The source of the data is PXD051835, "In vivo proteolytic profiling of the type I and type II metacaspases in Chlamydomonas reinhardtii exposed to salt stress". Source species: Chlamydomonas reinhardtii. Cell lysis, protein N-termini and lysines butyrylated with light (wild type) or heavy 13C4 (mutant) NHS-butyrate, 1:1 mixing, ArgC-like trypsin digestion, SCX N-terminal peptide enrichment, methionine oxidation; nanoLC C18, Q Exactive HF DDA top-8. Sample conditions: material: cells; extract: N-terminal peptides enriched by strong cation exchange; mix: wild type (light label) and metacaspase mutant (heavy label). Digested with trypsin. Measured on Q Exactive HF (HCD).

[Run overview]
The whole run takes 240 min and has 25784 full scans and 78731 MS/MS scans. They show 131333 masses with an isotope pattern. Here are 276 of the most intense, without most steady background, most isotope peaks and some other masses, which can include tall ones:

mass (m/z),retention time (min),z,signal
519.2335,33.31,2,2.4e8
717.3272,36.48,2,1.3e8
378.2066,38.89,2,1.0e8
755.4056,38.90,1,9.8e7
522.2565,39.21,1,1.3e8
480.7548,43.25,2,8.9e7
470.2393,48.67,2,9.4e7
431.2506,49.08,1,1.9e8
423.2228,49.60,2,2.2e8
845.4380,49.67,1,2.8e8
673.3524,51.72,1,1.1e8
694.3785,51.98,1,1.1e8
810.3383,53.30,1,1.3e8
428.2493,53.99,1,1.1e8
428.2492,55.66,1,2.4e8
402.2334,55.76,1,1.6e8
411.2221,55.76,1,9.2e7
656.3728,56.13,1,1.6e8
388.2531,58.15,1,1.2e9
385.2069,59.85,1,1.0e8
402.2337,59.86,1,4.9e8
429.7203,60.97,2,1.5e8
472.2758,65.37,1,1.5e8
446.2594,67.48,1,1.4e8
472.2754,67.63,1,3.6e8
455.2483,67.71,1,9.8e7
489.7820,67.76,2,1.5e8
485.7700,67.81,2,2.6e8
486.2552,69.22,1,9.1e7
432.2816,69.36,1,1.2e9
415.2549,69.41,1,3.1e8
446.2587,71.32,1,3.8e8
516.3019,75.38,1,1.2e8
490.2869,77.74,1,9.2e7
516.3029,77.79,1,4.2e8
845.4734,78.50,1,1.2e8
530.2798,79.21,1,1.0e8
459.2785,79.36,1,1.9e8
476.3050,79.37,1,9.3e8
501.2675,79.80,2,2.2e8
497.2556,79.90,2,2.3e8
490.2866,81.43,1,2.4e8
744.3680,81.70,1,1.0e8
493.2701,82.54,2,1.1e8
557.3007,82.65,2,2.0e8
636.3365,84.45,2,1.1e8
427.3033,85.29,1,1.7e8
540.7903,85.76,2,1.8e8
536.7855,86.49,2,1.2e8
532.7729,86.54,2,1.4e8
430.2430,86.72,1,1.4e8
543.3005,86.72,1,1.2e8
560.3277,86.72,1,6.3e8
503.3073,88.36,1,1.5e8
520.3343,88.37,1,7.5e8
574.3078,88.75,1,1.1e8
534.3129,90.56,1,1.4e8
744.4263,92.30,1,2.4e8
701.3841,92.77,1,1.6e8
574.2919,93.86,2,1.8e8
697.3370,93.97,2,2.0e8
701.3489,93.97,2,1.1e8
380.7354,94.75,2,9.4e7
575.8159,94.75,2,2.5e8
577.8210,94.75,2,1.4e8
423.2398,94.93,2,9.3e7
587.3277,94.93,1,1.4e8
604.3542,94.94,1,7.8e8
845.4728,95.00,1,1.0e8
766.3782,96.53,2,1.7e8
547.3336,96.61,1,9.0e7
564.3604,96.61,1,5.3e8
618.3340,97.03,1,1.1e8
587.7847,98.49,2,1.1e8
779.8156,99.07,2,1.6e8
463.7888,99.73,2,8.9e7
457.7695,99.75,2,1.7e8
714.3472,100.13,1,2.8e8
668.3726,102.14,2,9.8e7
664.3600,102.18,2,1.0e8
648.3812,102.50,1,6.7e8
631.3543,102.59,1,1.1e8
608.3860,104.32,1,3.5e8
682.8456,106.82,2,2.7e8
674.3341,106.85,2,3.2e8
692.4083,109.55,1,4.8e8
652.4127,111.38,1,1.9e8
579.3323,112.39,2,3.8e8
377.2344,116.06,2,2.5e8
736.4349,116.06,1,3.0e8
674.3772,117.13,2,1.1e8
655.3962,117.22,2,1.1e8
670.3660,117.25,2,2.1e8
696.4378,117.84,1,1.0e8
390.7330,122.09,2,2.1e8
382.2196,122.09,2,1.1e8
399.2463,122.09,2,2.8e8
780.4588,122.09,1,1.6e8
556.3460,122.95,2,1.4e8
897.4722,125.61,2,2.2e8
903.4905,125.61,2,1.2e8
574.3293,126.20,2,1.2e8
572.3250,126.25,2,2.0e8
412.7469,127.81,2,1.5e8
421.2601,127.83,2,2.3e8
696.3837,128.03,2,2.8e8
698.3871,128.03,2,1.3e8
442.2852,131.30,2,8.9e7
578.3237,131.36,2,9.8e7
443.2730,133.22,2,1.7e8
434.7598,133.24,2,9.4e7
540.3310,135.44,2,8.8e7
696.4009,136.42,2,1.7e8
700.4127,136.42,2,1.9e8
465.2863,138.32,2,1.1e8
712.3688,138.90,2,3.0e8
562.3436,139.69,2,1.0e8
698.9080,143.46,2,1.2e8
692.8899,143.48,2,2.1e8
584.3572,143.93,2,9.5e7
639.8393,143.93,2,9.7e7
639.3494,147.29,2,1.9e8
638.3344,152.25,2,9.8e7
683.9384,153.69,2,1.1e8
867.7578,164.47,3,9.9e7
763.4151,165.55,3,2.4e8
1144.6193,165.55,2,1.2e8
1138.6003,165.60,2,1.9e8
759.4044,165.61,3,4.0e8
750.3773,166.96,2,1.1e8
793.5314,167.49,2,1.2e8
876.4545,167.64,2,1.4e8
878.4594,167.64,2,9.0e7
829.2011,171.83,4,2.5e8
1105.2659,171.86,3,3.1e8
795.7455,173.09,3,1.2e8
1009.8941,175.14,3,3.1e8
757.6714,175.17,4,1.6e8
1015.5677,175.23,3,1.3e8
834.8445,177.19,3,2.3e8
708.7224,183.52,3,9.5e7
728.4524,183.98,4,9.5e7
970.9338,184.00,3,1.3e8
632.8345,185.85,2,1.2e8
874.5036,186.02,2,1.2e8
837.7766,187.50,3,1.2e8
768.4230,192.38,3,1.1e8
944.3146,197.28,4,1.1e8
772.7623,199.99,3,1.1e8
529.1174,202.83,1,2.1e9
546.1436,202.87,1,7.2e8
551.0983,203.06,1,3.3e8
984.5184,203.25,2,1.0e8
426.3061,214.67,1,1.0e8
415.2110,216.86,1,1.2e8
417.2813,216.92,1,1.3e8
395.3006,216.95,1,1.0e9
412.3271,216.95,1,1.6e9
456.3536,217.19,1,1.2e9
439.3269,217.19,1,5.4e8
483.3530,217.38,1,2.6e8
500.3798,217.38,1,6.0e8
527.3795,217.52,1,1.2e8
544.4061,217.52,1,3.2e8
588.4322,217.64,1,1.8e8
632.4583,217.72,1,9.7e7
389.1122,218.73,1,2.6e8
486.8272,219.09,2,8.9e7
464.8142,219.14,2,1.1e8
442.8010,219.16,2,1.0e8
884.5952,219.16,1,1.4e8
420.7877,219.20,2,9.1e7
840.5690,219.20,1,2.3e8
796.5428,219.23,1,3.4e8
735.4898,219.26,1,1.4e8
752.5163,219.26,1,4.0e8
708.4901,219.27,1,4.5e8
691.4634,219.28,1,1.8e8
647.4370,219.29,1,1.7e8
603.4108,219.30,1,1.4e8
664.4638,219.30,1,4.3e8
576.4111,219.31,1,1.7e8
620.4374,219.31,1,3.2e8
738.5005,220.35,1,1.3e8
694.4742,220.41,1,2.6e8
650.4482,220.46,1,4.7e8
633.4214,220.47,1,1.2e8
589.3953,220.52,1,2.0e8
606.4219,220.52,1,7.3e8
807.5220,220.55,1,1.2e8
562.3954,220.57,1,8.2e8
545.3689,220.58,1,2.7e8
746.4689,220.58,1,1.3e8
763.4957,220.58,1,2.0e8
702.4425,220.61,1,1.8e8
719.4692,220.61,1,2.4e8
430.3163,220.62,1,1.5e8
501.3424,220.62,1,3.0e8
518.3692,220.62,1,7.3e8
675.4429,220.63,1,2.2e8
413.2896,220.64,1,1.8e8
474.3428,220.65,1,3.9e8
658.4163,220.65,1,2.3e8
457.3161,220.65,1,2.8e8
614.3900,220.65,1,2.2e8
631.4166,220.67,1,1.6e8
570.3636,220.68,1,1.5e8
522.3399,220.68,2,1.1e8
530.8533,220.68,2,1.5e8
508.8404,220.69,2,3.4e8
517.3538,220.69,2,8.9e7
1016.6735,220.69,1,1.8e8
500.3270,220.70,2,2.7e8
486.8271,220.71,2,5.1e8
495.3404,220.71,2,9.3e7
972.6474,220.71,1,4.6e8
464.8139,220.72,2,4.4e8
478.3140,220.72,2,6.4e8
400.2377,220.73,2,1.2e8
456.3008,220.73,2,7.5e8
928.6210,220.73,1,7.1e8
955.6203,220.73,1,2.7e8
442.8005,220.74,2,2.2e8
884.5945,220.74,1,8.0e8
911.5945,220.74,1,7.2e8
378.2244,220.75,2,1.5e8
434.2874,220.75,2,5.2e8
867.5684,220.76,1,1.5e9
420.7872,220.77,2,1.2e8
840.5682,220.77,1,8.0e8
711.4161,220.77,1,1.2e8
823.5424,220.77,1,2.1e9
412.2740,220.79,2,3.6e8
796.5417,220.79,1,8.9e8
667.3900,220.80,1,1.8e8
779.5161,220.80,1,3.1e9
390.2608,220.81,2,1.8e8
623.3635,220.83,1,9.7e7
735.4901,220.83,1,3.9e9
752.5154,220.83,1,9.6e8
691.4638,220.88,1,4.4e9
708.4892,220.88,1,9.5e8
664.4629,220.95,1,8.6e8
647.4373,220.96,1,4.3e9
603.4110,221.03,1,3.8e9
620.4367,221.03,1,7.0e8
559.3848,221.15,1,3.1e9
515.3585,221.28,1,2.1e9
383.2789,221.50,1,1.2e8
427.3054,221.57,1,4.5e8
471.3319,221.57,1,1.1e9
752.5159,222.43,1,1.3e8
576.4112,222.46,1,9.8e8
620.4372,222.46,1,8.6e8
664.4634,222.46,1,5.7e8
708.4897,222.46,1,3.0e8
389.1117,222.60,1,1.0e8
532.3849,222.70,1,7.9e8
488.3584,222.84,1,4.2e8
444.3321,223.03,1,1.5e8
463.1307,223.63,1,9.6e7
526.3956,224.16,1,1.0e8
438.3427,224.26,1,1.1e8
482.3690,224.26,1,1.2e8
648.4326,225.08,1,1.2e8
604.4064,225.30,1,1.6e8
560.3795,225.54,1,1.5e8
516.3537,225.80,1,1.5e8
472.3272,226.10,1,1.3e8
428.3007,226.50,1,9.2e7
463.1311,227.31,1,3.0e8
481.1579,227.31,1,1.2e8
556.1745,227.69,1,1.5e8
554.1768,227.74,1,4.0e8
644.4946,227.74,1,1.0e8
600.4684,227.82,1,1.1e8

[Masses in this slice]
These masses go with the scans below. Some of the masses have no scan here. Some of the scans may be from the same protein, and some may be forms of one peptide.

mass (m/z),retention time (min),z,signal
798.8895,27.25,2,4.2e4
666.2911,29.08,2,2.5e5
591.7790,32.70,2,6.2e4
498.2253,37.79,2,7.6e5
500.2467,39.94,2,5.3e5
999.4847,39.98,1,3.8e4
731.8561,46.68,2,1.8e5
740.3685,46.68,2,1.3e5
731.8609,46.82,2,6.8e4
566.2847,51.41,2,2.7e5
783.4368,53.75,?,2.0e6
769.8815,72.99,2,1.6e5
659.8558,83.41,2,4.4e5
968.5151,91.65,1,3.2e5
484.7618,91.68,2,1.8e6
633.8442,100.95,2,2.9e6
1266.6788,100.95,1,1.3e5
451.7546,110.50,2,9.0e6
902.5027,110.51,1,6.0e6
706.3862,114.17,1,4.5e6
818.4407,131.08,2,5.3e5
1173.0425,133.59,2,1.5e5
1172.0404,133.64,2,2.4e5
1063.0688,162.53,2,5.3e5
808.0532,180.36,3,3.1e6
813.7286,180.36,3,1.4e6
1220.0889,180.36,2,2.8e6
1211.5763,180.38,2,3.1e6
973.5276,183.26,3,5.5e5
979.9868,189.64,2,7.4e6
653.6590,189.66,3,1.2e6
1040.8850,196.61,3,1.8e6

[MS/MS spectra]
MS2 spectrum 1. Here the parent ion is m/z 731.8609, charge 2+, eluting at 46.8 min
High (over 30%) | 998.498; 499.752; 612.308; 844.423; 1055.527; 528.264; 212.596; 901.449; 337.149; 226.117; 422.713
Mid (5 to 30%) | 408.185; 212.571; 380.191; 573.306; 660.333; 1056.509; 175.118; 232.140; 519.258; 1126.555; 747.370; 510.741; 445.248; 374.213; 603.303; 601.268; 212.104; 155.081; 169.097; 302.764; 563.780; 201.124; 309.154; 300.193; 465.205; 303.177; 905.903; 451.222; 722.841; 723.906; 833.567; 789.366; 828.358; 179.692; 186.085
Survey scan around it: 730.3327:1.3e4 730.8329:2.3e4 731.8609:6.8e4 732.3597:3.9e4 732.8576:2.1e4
Call: (pyro)-QQPAGPGPSSGAAAAGR, confident
Source protein: U3 small nucleolar RNA-associated protein 22 (CHLRE_07g332800v5, A0A2K3DK03)
Peak identities: 155.081 = internal-GP; 169.097 = internal-PA; 175.118 = y1; 212.104 = a2; 226.117 = internal-QP; 232.140 = y2; 303.177 = y3; 309.154 = a3; 337.149 = b3; 374.213 = y4; 380.191 = a4; 408.185 = b4; 422.713 = y10 2+; 445.248 = y5; 451.222 = y11 2+; 465.205 = b5; 499.752 = y12 2+; 519.258 = y13-H2O 2+; 528.264 = y13 2+; 563.780 = y14 2+; 573.306 = y7; 601.268 = b7-H2O; 603.303 = y15-H2O 2+; 612.308 = y15 2+; 660.333 = y8; 722.841 = prec-H2O 2+; 747.370 = y9; 844.423 = y10; 901.449 = y11; 998.498 = y12; 1055.527 = y13; 1126.555 = y14

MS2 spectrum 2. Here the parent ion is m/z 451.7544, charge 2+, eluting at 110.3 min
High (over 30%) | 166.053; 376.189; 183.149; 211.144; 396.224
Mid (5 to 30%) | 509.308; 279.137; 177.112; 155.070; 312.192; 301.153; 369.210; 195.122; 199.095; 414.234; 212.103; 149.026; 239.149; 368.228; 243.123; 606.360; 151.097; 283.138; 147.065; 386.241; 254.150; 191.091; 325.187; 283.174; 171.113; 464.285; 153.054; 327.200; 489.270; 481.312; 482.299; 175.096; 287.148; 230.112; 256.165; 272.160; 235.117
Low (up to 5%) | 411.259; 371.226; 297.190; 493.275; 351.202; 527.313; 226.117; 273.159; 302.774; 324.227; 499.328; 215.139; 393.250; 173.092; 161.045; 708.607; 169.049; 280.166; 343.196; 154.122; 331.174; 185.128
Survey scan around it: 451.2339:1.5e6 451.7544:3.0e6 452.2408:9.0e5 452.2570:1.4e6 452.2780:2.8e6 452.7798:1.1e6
Call: LGTAALPIM(ox), confident
Source protein: Eukaryotic translation initiation factor 3 subunit F (CHLRE_16g654500v5, A0A2K3CT30)
Peak identities: 166.053 = y1; 171.113 = b2; 173.092 = internal-TA; 183.149 = internal-LP-CO; 185.128 = internal-AL; 211.144 = internal-LP; 212.103 = internal-GTA-H2O; 215.139 = y2-CH4SO; 230.112 = internal-GTA; 254.150 = b3-H2O; 256.165 = internal-AAL; 272.160 = b3; 279.137 = y2; 312.192 = y3-CH4SO; 324.227 = internal-LPI; 325.187 = b4-H2O; 343.196 = b4; 376.189 = y3; 386.241 = a5; 396.224 = b5-H2O; 414.234 = b5; 489.270 = y4; 509.308 = b6-H2O; 527.313 = b6; 606.360 = b7-H2O

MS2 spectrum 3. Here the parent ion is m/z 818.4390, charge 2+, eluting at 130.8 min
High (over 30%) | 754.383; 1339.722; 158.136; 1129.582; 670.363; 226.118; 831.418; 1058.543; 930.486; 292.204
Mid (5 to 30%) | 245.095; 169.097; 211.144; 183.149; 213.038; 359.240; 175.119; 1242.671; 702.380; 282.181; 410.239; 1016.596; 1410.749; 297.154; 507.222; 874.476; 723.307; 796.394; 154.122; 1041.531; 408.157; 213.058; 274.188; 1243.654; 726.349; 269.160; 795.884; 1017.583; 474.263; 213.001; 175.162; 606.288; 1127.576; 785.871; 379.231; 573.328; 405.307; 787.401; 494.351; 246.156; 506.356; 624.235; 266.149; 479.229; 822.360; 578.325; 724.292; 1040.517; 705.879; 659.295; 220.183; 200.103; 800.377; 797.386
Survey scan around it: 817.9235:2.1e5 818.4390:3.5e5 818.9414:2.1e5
Call: GAPAPLAQVEEVDIAR, confident
Source protein: Low-CO2 inducible protein LCIC (LciC, Q75NZ1)
Peak identities: 169.097 = internal-AP; 175.119 = y1; 183.149 = internal-PL-CO; 200.103 = internal-AQ; 211.144 = internal-PL; 226.118 = b3; 246.156 = y2; 266.149 = internal-PAP; 269.160 = a4; 282.181 = internal-APL; 297.154 = b4; 359.240 = y3; 379.231 = internal-PAPL; 410.239 = internal-PLAQ; 474.263 = y4; 573.328 = y5; 578.325 = b7; 670.363 = y12 2+; 702.380 = y6; 705.879 = y13 2+; 831.418 = y7; 930.486 = y8; 1041.531 = y9-NH3; 1058.543 = y9; 1129.582 = y10; 1242.671 = y11; 1339.722 = y12; 1410.749 = y13

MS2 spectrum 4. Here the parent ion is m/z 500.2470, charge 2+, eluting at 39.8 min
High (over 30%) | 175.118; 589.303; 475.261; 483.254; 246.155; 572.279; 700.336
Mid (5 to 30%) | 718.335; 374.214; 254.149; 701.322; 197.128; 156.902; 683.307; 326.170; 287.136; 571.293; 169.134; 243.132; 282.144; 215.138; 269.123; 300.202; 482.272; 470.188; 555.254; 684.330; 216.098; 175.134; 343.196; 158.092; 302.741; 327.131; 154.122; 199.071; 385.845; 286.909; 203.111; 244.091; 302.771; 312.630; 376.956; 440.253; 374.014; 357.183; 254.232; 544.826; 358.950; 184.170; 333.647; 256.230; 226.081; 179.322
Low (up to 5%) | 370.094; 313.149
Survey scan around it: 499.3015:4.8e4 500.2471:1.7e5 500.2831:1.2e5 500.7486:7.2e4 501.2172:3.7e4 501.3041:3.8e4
Call: (pyro)-QGLENTQAR, confident
Source protein: ARID domain-containing protein (CHLRE_12g508050v5, A0A2K3D2T6)
Peak identities: 158.092 = y1-NH3; 175.118 = y1; 215.138 = internal-LE-CO; 216.098 = internal-NT; 226.081 = internal-EN-H2O; 243.132 = internal-LE; 244.091 = internal-EN; 246.155 = y2; 254.149 = a3; 282.144 = b3; 357.183 = y3-NH3; 374.214 = y3; 475.261 = y4; 571.293 = y5-H2O; 572.279 = y5-NH3; 589.303 = y5; 700.336 = y6-H2O; 701.322 = y6-NH3

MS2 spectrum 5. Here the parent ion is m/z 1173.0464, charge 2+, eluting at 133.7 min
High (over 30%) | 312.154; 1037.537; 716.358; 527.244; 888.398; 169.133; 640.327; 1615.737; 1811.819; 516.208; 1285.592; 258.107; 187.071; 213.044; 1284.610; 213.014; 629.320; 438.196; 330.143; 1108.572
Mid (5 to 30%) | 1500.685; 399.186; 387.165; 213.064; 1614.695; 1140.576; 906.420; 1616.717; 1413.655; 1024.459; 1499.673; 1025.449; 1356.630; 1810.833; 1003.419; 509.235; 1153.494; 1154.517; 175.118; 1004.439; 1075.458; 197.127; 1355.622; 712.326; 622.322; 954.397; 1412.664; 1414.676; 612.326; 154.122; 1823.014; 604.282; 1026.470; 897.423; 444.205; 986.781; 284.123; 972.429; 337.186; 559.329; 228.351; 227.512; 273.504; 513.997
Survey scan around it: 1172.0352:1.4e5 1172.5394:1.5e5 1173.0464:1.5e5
Call: QFAGEPVDSGALPADGDSPRLDE at M+2, fairly confident; else Q(deam)FAGEPVDSGALPADGDSPRLDE at M+1, doubtful
Source protein: PX domain-containing protein (CHLRE_07g326450v5, A0A2K3DJJ2)
Peak identities, assuming the first: 258.107 = internal-AGE; 284.123 = internal-GEP; 312.154 = internal-PVD; 330.143 = b3-NH3; 387.165 = b4-NH3; 399.186 = internal-PVDS; 516.208 = b5-NH3; 527.244 = internal-PVDSGA; 629.320 = y5; 712.326 = b7-NH3; 716.358 = y6; 888.398 = y8; 897.423 = y18-NH3 2+; 1003.419 = y9; 1025.449 = y21-H2O 2+; 1153.494 = y11-H2O; 1154.517 = y11-NH3; 1284.610 = y12; 1355.622 = y13; 1356.630 = y13 M+1; 1412.664 = y14; 1413.655 = y14 M+1; 1499.673 = y15; 1500.685 = y15 M+1; 1614.695 = y16; 1810.833 = y18; 1811.819 = b19

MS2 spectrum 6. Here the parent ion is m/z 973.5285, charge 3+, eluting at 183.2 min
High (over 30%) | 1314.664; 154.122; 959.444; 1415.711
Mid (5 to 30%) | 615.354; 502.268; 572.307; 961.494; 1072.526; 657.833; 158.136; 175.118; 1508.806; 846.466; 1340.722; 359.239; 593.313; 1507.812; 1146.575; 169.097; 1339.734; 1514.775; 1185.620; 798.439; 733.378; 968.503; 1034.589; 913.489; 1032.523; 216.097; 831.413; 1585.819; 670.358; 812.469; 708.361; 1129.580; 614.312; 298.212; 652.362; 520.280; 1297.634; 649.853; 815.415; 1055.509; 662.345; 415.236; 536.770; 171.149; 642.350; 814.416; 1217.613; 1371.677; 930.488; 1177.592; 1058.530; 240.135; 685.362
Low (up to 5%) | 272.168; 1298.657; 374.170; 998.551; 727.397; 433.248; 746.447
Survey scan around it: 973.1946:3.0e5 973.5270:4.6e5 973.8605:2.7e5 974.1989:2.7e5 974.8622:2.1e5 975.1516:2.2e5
Against scan 3, the neutral mass is about 1282.70 Da heavier. Recurring here: scan 3's y1, y3, y7, y8, y9, y10, y12 and y12 2+. Moved by the same mass: scan 3's b3 to 1508.806 (b16 here).
Call: LTVSQSKAVAPSNGAPAPLAQVEEVDIAR, fairly confident
Source protein: Low-CO2 inducible protein LCIC (LciC, Q75NZ1)
Peak identities: 175.118 = y1; 359.239 = y3; 642.350 = b13 2+; 662.345 = b14-NH3 2+; 670.358 = y12 2+; 685.362 = y6-NH3; 727.397 = b7-NH3; 798.439 = b8-NH3; 831.413 = y7; 930.488 = y8; 1058.530 = y9; 1129.580 = y10; 1339.734 = y12; 1340.722 = b14; 1507.812 = y14; 1508.806 = b16

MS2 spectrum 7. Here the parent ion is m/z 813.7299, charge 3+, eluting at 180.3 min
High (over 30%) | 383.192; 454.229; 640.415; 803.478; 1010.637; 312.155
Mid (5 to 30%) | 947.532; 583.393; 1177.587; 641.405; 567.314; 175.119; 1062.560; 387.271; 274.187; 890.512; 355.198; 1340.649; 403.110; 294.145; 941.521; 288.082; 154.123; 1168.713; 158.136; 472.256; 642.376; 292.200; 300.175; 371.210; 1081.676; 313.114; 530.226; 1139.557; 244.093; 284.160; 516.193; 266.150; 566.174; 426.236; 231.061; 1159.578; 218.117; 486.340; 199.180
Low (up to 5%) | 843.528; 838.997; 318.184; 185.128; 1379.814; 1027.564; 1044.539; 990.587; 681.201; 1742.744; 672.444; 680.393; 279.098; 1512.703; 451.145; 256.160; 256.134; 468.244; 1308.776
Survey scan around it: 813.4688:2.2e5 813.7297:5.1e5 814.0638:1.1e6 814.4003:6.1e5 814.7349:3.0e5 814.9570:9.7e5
Call: QSIAALLDDGDYDDGSYGPVLVR, confident
Source protein: Cytochrome c peroxidase, mitochondrial (CHLRE_09g401886v5, A0A2K3DF40)
Peak identities: 175.119 = y1; 185.128 = internal-IA; 231.061 = internal-DD; 274.187 = y2; 279.098 = internal-DY; 288.082 = internal-DDG; 292.200 = y5 2+; 312.155 = b3-NH3; 383.192 = b4-NH3; 387.271 = y3; 403.110 = internal-DDGD; 451.145 = internal-DGDY; 454.229 = b5-NH3; 486.340 = y4; 567.314 = b6-NH3; 583.393 = y5; 640.415 = y6; 680.393 = b7-NH3; 803.478 = y7; 890.512 = y8; 947.532 = y9; 1044.539 = y10-H2O; 1062.560 = y10; 1159.578 = y11-H2O; 1177.587 = y11; 1340.649 = y12; 1512.703 = y14; 1742.744 = y16

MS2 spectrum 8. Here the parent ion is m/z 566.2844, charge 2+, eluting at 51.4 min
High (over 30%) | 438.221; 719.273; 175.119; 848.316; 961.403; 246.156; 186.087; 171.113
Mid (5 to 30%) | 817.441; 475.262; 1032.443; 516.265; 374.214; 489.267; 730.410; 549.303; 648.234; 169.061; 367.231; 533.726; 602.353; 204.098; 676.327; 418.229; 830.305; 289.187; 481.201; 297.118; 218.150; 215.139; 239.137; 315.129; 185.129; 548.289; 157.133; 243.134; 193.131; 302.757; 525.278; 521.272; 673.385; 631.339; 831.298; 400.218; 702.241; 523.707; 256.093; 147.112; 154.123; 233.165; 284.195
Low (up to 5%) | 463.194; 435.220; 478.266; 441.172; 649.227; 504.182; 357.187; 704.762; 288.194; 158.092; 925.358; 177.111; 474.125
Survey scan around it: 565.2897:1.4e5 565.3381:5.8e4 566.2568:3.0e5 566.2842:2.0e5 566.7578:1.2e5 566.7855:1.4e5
Call: (ac)-SGQSGAIAEAAK, confident
Source protein: Profilin (CHLRE_16g664400v5, A8JFA1)
Peak identities: 147.112 = y1; 169.061 = b2-H2O; 218.150 = y2; 289.187 = y3; 297.118 = b3-H2O; 315.129 = b3; 400.218 = y4-H2O; 418.229 = y4; 441.172 = b5-H2O; 489.267 = y5; 602.353 = y6; 673.385 = y7; 730.410 = y8; 817.441 = y9

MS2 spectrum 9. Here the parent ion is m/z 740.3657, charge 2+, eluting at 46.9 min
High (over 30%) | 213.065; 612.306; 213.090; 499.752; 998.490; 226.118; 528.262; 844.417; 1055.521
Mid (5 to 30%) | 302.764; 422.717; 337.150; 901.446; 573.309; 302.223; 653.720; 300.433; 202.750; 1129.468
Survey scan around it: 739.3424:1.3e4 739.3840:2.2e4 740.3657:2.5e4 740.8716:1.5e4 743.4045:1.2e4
Against scan 1, this peptide measures about 17.01 Da heavier. The peaks in common include scan 1's y10, y10 2+, y11, y12, y12 2+, y13, y13 2+ and y15 2+.
Call: QQPAGPGPSSGAAAAGR, fairly confident
Source protein: U3 small nucleolar RNA-associated protein 22 (CHLRE_07g332800v5, A0A2K3DK03)
Peak identities: 226.118 = internal-QP; 337.150 = b3-NH3; 422.717 = y10 2+; 499.752 = y12 2+; 528.262 = y13 2+; 573.309 = y7; 612.306 = y15 2+; 844.417 = y10; 901.446 = y11; 998.490 = y12; 1055.521 = y13

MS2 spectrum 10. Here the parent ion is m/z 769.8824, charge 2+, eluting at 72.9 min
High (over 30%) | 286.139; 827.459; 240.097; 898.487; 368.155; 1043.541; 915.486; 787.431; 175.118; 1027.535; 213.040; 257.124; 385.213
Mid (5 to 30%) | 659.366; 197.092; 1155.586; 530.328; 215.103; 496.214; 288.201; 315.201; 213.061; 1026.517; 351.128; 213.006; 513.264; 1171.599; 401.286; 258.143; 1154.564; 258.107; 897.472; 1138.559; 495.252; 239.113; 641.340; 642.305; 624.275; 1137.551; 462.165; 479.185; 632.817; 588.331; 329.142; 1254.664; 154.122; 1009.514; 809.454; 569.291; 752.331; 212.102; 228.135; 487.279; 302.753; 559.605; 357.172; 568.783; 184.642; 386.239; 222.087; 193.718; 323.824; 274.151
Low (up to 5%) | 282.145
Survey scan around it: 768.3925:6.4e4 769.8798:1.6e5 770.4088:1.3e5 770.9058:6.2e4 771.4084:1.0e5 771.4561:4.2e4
Call: (pyro)-QQQQQQQEELLR, confident
Source protein: Uncharacterized protein (CHLRE_06g300850v5, A0A2K3DQZ4)
Peak identities: 175.118 = y1; 212.102 = a2; 222.087 = b2-H2O; 240.097 = b2; 257.124 = internal-QQ; 258.107 = internal-QE; 288.201 = y2; 351.128 = b3-NH3; 368.155 = b3; 385.213 = y6-H2O 2+; 401.286 = y3; 479.185 = b4-NH3; 496.214 = b4; 530.328 = y4; 624.275 = b5; 659.366 = y5; 752.331 = b6; 787.431 = y6; 897.472 = y7-H2O; 915.486 = y7; 1026.517 = y8-NH3; 1043.541 = y8; 1154.564 = y9-NH3; 1171.599 = y9

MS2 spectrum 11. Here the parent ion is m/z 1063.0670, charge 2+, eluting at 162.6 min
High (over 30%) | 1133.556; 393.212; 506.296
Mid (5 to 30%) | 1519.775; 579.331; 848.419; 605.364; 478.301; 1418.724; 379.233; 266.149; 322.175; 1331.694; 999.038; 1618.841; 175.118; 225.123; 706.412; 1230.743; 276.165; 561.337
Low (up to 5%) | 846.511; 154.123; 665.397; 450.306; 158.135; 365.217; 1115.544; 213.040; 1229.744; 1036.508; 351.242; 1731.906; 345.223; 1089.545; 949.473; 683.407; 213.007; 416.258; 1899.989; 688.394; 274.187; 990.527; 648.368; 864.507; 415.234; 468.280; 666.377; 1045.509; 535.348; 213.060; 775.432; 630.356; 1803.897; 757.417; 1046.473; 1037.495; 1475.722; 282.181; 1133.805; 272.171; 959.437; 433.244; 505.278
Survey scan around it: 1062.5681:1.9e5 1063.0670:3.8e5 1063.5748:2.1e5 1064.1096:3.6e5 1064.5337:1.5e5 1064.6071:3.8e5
Call: unassigned

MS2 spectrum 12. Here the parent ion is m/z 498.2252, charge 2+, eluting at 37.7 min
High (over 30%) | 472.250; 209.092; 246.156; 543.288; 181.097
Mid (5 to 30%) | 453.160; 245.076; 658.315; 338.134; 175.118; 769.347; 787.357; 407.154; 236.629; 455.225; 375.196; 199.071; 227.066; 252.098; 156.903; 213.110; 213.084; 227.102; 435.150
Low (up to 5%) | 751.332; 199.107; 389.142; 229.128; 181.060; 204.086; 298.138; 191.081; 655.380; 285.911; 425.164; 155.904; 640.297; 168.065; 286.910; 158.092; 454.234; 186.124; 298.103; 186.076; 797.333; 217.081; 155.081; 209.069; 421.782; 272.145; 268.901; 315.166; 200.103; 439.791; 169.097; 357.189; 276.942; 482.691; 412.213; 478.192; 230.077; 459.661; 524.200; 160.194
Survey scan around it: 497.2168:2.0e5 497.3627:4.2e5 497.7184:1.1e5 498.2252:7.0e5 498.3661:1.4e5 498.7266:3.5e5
Call: (pyro)-QPEDAPEAR, confident
Source protein: DNA replication licensing factor MCM6 (CHLRE_03g178650v5, A0A2K3DXM2)
Peak identities: 158.092 = y1-NH3; 169.097 = internal-AP; 175.118 = y1; 181.097 = a2; 191.081 = b2-H2O; 199.107 = internal-PE-CO; 209.092 = b2; 217.081 = internal-ED-CO; 227.066 = internal-ED-H2O; 227.102 = internal-PE; 229.128 = y2-NH3; 236.629 = y4 2+; 245.076 = internal-ED; 246.156 = y2; 272.145 = y5 2+; 298.138 = internal-APE; 338.134 = b3; 357.189 = y3-H2O; 375.196 = y3; 425.164 = a4; 435.150 = b4-H2O; 453.160 = b4; 455.225 = y4-NH3; 472.250 = y4; 524.200 = b5; 543.288 = y5; 640.297 = y6-H2O; 658.315 = y6; 769.347 = y7-H2O; 787.357 = y7

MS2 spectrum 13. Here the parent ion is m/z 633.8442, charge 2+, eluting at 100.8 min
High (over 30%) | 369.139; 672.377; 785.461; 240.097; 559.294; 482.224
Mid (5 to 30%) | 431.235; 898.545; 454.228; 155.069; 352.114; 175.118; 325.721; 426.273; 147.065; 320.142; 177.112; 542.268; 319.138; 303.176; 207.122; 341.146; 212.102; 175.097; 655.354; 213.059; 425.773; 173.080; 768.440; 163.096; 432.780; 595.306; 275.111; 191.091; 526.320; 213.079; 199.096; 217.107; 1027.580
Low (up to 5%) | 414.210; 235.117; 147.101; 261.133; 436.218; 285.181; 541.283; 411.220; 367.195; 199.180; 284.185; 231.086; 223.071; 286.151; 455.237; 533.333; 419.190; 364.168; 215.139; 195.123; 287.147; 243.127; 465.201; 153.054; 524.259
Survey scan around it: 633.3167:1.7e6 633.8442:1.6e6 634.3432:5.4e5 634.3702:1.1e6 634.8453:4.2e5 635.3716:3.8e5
Call: (pyro)-QQELLLQQQR, confident
Source protein: ARID domain-containing protein (CHLRE_12g508050v5, A0A2K3D2T6)
Peak identities: 175.118 = y1; 212.102 = a2; 223.071 = b2-NH3; 240.097 = b2; 286.151 = y2-NH3; 303.176 = y2; 341.146 = a3; 352.114 = b3-NH3; 369.139 = b3; 414.210 = y3-NH3; 431.235 = y3; 454.228 = a4; 465.201 = b4-NH3; 482.224 = b4; 541.283 = y4-H2O; 542.268 = y4-NH3; 559.294 = y4; 595.306 = b5; 655.354 = y5-NH3; 672.377 = y5; 768.440 = y6-NH3; 785.461 = y6; 898.545 = y7; 1027.580 = y8

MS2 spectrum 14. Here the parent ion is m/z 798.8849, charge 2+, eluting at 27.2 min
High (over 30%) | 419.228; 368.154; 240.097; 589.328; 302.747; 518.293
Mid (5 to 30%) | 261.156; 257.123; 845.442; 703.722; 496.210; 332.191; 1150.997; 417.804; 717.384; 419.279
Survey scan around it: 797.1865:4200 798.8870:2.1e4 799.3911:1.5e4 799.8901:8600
Call: (pyro)-QQQQQQQQAVSAGGK, confident
Source protein: Nucleosome assembly protein (CHLRE_02g095082v5, A0A2K3E1Q3)
Peak identities: 240.097 = b2; 257.123 = internal-QQ; 261.156 = y3; 332.191 = y4; 368.154 = b3; 419.228 = y5; 496.210 = b4; 518.293 = y6; 589.328 = y7; 717.384 = y8; 845.442 = y9

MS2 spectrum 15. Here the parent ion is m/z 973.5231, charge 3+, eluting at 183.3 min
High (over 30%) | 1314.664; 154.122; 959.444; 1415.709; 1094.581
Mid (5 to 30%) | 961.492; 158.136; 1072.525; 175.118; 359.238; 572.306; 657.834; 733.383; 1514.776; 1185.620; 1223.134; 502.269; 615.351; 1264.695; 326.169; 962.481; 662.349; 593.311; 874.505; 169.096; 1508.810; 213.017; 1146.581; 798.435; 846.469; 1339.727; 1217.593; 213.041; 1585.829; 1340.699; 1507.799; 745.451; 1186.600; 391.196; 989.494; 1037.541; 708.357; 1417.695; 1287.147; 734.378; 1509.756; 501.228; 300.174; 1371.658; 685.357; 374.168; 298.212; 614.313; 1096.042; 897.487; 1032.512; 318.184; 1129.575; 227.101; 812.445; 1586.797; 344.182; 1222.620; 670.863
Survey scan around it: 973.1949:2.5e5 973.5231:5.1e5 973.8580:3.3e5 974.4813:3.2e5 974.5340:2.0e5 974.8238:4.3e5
Same precursor as scan 6 and at about the same time. Shared peaks include scan 6's b14, b16, y1, y3, y10, y12 and y14.
Call: LTVSQSKAVAPSNGAPAPLAQVEEVDIAR, tentative
Source protein: Low-CO2 inducible protein LCIC (LciC, Q75NZ1), if the peptide is right
Peak identities: 175.118 = y1; 359.238 = y3; 662.349 = b14-NH3 2+; 670.863 = b14 2+; 685.357 = y6-NH3; 798.435 = b8-NH3; 897.487 = b9-NH3; 1129.575 = y10; 1223.134 = b25 2+; 1339.727 = y12; 1340.699 = b14; 1507.799 = y14; 1508.810 = b16

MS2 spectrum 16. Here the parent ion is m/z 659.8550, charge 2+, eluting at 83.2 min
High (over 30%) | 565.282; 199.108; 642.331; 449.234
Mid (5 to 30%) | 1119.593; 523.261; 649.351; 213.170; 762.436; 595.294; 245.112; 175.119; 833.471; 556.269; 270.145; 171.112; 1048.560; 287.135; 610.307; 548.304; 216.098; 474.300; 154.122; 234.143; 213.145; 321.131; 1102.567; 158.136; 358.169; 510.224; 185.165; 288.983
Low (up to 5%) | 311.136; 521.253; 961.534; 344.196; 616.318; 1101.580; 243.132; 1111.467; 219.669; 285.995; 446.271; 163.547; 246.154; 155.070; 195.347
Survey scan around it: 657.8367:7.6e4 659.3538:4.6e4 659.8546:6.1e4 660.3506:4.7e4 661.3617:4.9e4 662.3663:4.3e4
Call: AQASQALTVSQSK, confident
Source protein: Low-CO2 inducible protein LCIC (LciC, Q75NZ1)
Peak identities: 234.143 = y2; 287.135 = internal-QAS; 344.196 = y3-H2O; 358.169 = b4; 449.234 = y4; 548.304 = y5; 649.351 = y6; 762.436 = y7; 833.471 = y8; 961.534 = y9; 1048.560 = y10; 1101.580 = y11-H2O; 1102.567 = y11-NH3; 1119.593 = y11

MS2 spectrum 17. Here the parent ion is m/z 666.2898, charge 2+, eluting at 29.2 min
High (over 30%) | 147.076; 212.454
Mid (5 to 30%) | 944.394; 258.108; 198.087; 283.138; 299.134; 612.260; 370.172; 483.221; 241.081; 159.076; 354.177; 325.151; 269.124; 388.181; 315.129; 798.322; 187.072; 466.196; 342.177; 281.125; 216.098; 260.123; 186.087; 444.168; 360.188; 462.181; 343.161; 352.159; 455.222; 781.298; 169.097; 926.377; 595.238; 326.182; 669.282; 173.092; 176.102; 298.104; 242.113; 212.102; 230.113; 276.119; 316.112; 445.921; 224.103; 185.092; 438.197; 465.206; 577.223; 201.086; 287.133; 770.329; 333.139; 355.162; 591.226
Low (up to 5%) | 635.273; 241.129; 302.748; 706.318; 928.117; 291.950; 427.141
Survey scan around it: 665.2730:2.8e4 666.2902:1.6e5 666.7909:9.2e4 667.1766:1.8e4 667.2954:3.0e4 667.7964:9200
Call: GASATPANAEEGEQ, confident
Source protein: Calcium-dependent protein kinase (CHLRE_19g750597v5, A0A2K3CND8)
Peak identities: 147.076 = y1; 198.087 = b3-H2O; 212.102 = internal-ASA-H2O; 216.098 = b3; 230.113 = internal-ASA; 242.113 = internal-SAT-H2O; 258.108 = y2-H2O; 260.123 = internal-SAT; 269.124 = b4-H2O; 276.119 = y2; 283.138 = internal-PAN; 287.133 = b4; 315.129 = y3-H2O; 316.112 = y3-NH3; 333.139 = y3; 354.177 = internal-PANA; 360.188 = a5; 370.172 = b5-H2O; 388.181 = b5; 444.168 = y4-H2O; 462.181 = y4; 483.221 = internal-PANAE; 591.226 = y5; 612.260 = internal-PANAEE; 926.377 = y9-H2O; 944.394 = y9

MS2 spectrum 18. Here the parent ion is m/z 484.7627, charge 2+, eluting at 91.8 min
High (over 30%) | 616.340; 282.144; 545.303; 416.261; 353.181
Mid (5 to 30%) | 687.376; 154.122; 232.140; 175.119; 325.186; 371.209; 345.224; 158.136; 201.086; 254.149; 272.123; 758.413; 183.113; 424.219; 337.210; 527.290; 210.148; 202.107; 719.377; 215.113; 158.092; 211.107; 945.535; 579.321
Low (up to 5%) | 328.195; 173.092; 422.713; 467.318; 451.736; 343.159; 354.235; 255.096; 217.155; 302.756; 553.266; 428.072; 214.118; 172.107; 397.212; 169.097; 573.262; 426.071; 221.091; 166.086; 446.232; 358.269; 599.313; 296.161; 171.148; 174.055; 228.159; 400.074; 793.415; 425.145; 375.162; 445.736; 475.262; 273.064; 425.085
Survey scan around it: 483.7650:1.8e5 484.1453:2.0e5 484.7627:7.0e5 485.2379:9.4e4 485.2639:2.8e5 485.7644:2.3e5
Call: (pyro)-QVAAAEALGR, confident
Source protein: S1 motif domain-containing protein (CHLRE_03g148950v5, A8J2S3)
Peak identities: 158.092 = y1-NH3; 173.092 = internal-AE-CO; 175.119 = y1; 183.113 = a2; 201.086 = internal-AE; 211.107 = b2; 214.118 = internal-AAA; 215.113 = y2-NH3; 232.140 = y2; 254.149 = a3; 272.123 = internal-AAE; 282.144 = b3; 325.186 = a4; 328.195 = y3-NH3; 343.159 = internal-AAAE; 345.224 = y3; 353.181 = b4; 416.261 = y4; 424.219 = b5; 527.290 = y5-H2O; 545.303 = y5; 599.313 = y6-NH3; 616.340 = y6; 687.376 = y7; 719.377 = b8-H2O; 758.413 = y8

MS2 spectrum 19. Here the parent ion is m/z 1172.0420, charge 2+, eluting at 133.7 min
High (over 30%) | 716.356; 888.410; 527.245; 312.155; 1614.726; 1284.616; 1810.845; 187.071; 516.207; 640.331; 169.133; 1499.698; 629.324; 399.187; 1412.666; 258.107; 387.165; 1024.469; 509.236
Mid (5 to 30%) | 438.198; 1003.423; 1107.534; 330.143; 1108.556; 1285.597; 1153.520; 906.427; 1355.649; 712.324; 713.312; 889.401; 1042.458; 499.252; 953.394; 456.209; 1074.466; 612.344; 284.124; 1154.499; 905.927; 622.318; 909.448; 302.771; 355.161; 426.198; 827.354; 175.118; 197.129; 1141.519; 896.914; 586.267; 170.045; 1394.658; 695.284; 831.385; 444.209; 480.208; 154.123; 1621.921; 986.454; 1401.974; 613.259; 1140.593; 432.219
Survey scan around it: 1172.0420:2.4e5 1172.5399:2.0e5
Call: QFAGEPVDSGALPADGDSPRLDE, confident
Source protein: PX domain-containing protein (CHLRE_07g326450v5, A0A2K3DJJ2)
Peak identities: 169.133 = internal-PV-CO; 187.071 = internal-GE; 197.129 = internal-PV; 258.107 = internal-AGE; 284.124 = internal-GEP; 312.155 = internal-PVD; 330.143 = b3-NH3; 355.161 = internal-AGEP; 387.165 = b4-NH3; 399.187 = internal-PVDS; 456.209 = internal-PVDSG; 516.207 = b5-NH3; 527.245 = internal-PVDSGA; 586.267 = y11 2+; 613.259 = b6-NH3; 629.324 = y5; 712.324 = b7-NH3; 716.356 = y6; 827.354 = b8-NH3; 831.385 = y7; 888.410 = y8; 896.914 = y18-H2O 2+; 905.927 = y18 2+; 906.427 = y18 2+ M+1; 1003.423 = y9; 1042.458 = b11-NH3; 1074.466 = y10; 1153.520 = y11-H2O; 1154.499 = y11-NH3; 1284.616 = y12; 1355.649 = y13; 1394.658 = y14-H2O; 1412.666 = y14; 1499.698 = y15; 1614.726 = y16; 1810.845 = y18

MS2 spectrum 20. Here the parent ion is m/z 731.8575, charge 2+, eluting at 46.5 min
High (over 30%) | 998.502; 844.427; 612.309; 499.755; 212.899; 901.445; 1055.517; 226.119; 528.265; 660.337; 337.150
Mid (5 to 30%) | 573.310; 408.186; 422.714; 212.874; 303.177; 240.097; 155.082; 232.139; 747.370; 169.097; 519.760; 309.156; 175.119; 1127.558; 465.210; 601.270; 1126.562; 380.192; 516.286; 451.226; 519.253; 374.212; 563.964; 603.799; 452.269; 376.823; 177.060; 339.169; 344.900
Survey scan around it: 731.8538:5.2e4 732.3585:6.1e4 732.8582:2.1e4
Same precursor as scan 1 and at about the same time. Recurring here: scan 1's y11, y11 2+, y12, y12 2+, y13, y13 2+, y14 and y15 2+.
Call: (pyro)-QQPAGPGPSSGAAAAGR, confident
Source protein: U3 small nucleolar RNA-associated protein 22 (CHLRE_07g332800v5, A0A2K3DK03)
Peak identities: 155.082 = internal-GP; 169.097 = internal-PA; 175.119 = y1; 226.119 = internal-QP; 232.139 = y2; 240.097 = b2; 303.177 = y3; 309.156 = a3; 337.150 = b3; 374.212 = y4; 380.192 = a4; 408.186 = b4; 422.714 = y10 2+; 451.226 = y11 2+; 465.210 = b5; 499.755 = y12 2+; 516.286 = y6; 519.253 = y13-H2O 2+; 528.265 = y13 2+; 573.310 = y7; 601.270 = b7-H2O; 603.799 = y15-NH3 2+; 612.309 = y15 2+; 660.337 = y8; 747.370 = y9; 844.427 = y10; 901.445 = y11; 998.502 = y12; 1055.517 = y13; 1126.562 = y14; 1127.558 = y14 M+1

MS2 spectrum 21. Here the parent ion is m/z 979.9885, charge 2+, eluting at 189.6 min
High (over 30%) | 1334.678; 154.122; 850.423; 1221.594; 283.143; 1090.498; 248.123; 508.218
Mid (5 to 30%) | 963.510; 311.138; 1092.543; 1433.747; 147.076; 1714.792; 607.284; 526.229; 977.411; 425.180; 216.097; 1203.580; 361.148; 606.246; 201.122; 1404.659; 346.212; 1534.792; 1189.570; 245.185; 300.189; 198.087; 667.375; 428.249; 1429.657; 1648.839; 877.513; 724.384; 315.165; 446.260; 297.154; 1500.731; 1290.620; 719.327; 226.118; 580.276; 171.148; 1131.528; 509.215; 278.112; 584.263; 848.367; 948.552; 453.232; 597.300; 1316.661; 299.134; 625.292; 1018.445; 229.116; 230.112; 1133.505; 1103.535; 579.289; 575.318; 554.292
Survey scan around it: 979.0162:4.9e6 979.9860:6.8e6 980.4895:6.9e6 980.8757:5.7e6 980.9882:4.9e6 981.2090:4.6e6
Call: FYNTVIEELPSNVADLI plus a sodium ion in place of a proton (+21.982 Da), site not determined, fairly confident
Source protein: RNA helicase (CHLRE_06g298650v5, A0A2K3DQS2)
Peak identities: 198.087 = internal-NT-H2O; 201.122 = internal-TV; 216.097 = internal-NT; 229.116 = internal-DL; 245.185 = y2; 278.112 = internal-YN; 283.143 = a2; 297.154 = internal-NTV-H2O; 299.134 = internal-PSN; 311.138 = b2; 315.165 = internal-NTV; 425.180 = b3; 428.249 = internal-NTVI; 508.218 = b4-H2O; 526.229 = b4; 584.263 = internal-PSNVAD; 597.300 = a5; 607.284 = b5-H2O; 625.292 = b5; 1018.445 = b8; 1103.535 = a9; 1131.528 = b9; 1203.580 = y11-H2O; 1221.594 = y11; 1316.661 = y12-H2O; 1334.678 = y12; 1429.657 = b12; 1433.747 = y13; 1534.792 = y14; 1648.839 = y15; 1714.792 = b15

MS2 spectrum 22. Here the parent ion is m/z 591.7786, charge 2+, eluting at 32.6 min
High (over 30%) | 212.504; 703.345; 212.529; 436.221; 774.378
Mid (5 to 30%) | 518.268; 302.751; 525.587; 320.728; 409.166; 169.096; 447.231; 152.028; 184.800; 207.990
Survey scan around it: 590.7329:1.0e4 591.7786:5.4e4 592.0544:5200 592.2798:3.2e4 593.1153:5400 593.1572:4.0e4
Call: (pyro)-QEAPAGGAAASGGR, fairly confident
Source protein: Cytosolic endo-beta-N-acetylglucosaminidase TIM barrel domain-containing protein (CHLRE_13g582250v5, A0A2K3D0F9)
Peak identities: 169.096 = internal-AP; 409.166 = b4; 436.221 = y11 2+; 447.231 = y5; 518.268 = y6; 703.345 = y9; 774.378 = y10

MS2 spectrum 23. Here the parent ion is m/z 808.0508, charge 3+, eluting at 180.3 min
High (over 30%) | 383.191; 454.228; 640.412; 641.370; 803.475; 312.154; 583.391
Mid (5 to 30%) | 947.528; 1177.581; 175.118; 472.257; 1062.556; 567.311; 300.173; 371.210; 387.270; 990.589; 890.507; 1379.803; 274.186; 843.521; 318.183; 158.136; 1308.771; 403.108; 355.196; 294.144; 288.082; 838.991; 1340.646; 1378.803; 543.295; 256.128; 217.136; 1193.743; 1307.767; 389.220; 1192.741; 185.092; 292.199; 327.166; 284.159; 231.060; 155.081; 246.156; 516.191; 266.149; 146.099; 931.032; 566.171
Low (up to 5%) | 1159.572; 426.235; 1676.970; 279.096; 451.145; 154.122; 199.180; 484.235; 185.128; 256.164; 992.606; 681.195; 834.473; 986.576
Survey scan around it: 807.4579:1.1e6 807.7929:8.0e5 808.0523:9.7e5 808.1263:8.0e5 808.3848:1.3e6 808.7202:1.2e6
Compared with scan 7, the neutral mass is about 17.04 Da lighter. Recurring here: that scan's y5 2+, y6, y7, y8, y9, y10, y11 and y12.
Call: (pyro)-QSIAALLDDGDYDDGSYGPVLVR, confident
Source protein: Cytochrome c peroxidase, mitochondrial (CHLRE_09g401886v5, A0A2K3DF40)
Peak identities: 155.081 = internal-GP; 175.118 = y1; 185.128 = internal-IA; 231.060 = internal-DD; 256.164 = internal-IAA; 274.186 = y2; 279.096 = internal-DY; 284.159 = a3; 288.082 = internal-DDG; 292.199 = y5 2+; 294.144 = b3-H2O; 312.154 = b3; 355.196 = a4; 383.191 = b4; 387.270 = y3; 403.108 = internal-DDGD; 426.235 = a5; 451.145 = internal-DGDY; 454.228 = b5; 567.311 = b6; 583.391 = y5; 640.412 = y6; 803.475 = y7; 890.507 = y8; 947.528 = y9; 1062.556 = y10; 1159.572 = y11-H2O; 1177.581 = y11; 1340.646 = y12

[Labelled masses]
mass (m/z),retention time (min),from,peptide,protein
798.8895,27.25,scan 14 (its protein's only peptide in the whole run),(pyro)-QQQQQQQQAVSAGGK,Nucleosome assembly protein (A0A2K3E1Q3) (rests on one peptide)
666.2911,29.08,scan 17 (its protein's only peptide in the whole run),GASATPANAEEGEQ,Calcium-dependent protein kinase (A0A2K3CND8) (rests on one peptide)
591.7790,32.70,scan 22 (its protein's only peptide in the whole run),(pyro)-QEAPAGGAAASGGR,Cytosolic endo-beta-N-acetylglucosaminidase TIM barrel domain-containing protein (A0A2K3D0F9) (rests on one peptide)
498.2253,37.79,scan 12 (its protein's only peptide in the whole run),(pyro)-QPEDAPEAR,DNA replication licensing factor MCM6 (A0A2K3DXM2) (rests on one peptide)
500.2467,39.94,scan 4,(pyro)-QGLENTQAR,ARID domain-containing protein (A0A2K3D2T6)
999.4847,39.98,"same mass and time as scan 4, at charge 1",(pyro)-QGLENTQAR,ARID domain-containing protein (A0A2K3D2T6)
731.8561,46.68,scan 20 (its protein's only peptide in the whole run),(pyro)-QQPAGPGPSSGAAAAGR,U3 small nucleolar RNA-associated protein 22 (A0A2K3DK03) (rests on one peptide)
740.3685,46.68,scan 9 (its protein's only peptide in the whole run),QQPAGPGPSSGAAAAGR,U3 small nucleolar RNA-associated protein 22 (A0A2K3DK03) (rests on one peptide)
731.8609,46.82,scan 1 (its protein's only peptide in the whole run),(pyro)-QQPAGPGPSSGAAAAGR,U3 small nucleolar RNA-associated protein 22 (A0A2K3DK03) (rests on one peptide)
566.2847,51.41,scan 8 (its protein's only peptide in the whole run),(ac)-SGQSGAIAEAAK,Profilin (A8JFA1) (rests on one peptide)
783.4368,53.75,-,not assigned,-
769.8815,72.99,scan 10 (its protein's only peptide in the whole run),(pyro)-QQQQQQQEELLR,Uncharacterized protein (A0A2K3DQZ4) (rests on one peptide)
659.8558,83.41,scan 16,AQASQALTVSQSK,LciC
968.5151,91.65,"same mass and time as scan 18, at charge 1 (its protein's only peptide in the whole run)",(pyro)-QVAAAEALGR,S1 motif domain-containing protein (A8J2S3) (rests on one peptide)
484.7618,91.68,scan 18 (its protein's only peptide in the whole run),(pyro)-QVAAAEALGR,S1 motif domain-containing protein (A8J2S3) (rests on one peptide)
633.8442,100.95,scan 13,(pyro)-QQELLLQQQR,ARID domain-containing protein (A0A2K3D2T6)
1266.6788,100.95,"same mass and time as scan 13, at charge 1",(pyro)-QQELLLQQQR,ARID domain-containing protein (A0A2K3D2T6)
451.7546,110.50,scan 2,LGTAALPIM(ox),Eukaryotic translation initiation factor 3 subunit F (A0A2K3CT30)
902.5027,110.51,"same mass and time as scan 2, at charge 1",LGTAALPIM(ox),Eukaryotic translation initiation factor 3 subunit F (A0A2K3CT30)
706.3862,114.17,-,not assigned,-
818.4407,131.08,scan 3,GAPAPLAQVEEVDIAR,LciC
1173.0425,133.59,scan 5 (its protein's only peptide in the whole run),QFAGEPVDSGALPADGDSPRLDE at M+2,PX domain-containing protein (A0A2K3DJJ2) (rests on one peptide)
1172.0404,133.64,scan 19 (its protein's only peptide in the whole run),QFAGEPVDSGALPADGDSPRLDE,PX domain-containing protein (A0A2K3DJJ2) (rests on one peptide)
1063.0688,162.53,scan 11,not assigned,-
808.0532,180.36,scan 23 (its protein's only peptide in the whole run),(pyro)-QSIAALLDDGDYDDGSYGPVLVR,"Cytochrome c peroxidase, mitochondrial (A0A2K3DF40) (rests on one peptide)"
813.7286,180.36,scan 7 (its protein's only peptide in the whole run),QSIAALLDDGDYDDGSYGPVLVR,"Cytochrome c peroxidase, mitochondrial (A0A2K3DF40) (rests on one peptide)"
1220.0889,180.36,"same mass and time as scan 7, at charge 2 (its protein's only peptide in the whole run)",QSIAALLDDGDYDDGSYGPVLVR,"Cytochrome c peroxidase, mitochondrial (A0A2K3DF40) (rests on one peptide)"
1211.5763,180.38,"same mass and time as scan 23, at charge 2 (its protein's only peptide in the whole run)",(pyro)-QSIAALLDDGDYDDGSYGPVLVR,"Cytochrome c peroxidase, mitochondrial (A0A2K3DF40) (rests on one peptide)"
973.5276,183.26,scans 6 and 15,LTVSQSKAVAPSNGAPAPLAQVEEVDIAR,LciC
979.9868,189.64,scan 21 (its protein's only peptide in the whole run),FYNTVIEELPSNVADLI + a sodium ion in place of a proton (+21.982 Da) (site open),RNA helicase (A0A2K3DQS2) (rests on one peptide)
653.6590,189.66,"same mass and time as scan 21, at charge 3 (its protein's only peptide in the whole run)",FYNTVIEELPSNVADLI with a sodium ion in place of a proton (+21.982 Da); the site is not settled,RNA helicase (A0A2K3DQS2) (rests on one peptide)
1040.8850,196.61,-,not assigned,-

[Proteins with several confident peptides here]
- Scans 3, 6 and 16: 3 peptides of Low-CO2 inducible protein LCIC (LciC, Q75NZ1). These scans cover residues 38-72 of its 443 residues. Scan 15 may belong here too.
- Scans 4 and 13: 2 peptides of ARID domain-containing protein (CHLRE_12g508050v5, A0A2K3D2T6). These scans cover residues 1156-1164 and 1400-1409 of its 1663 residues.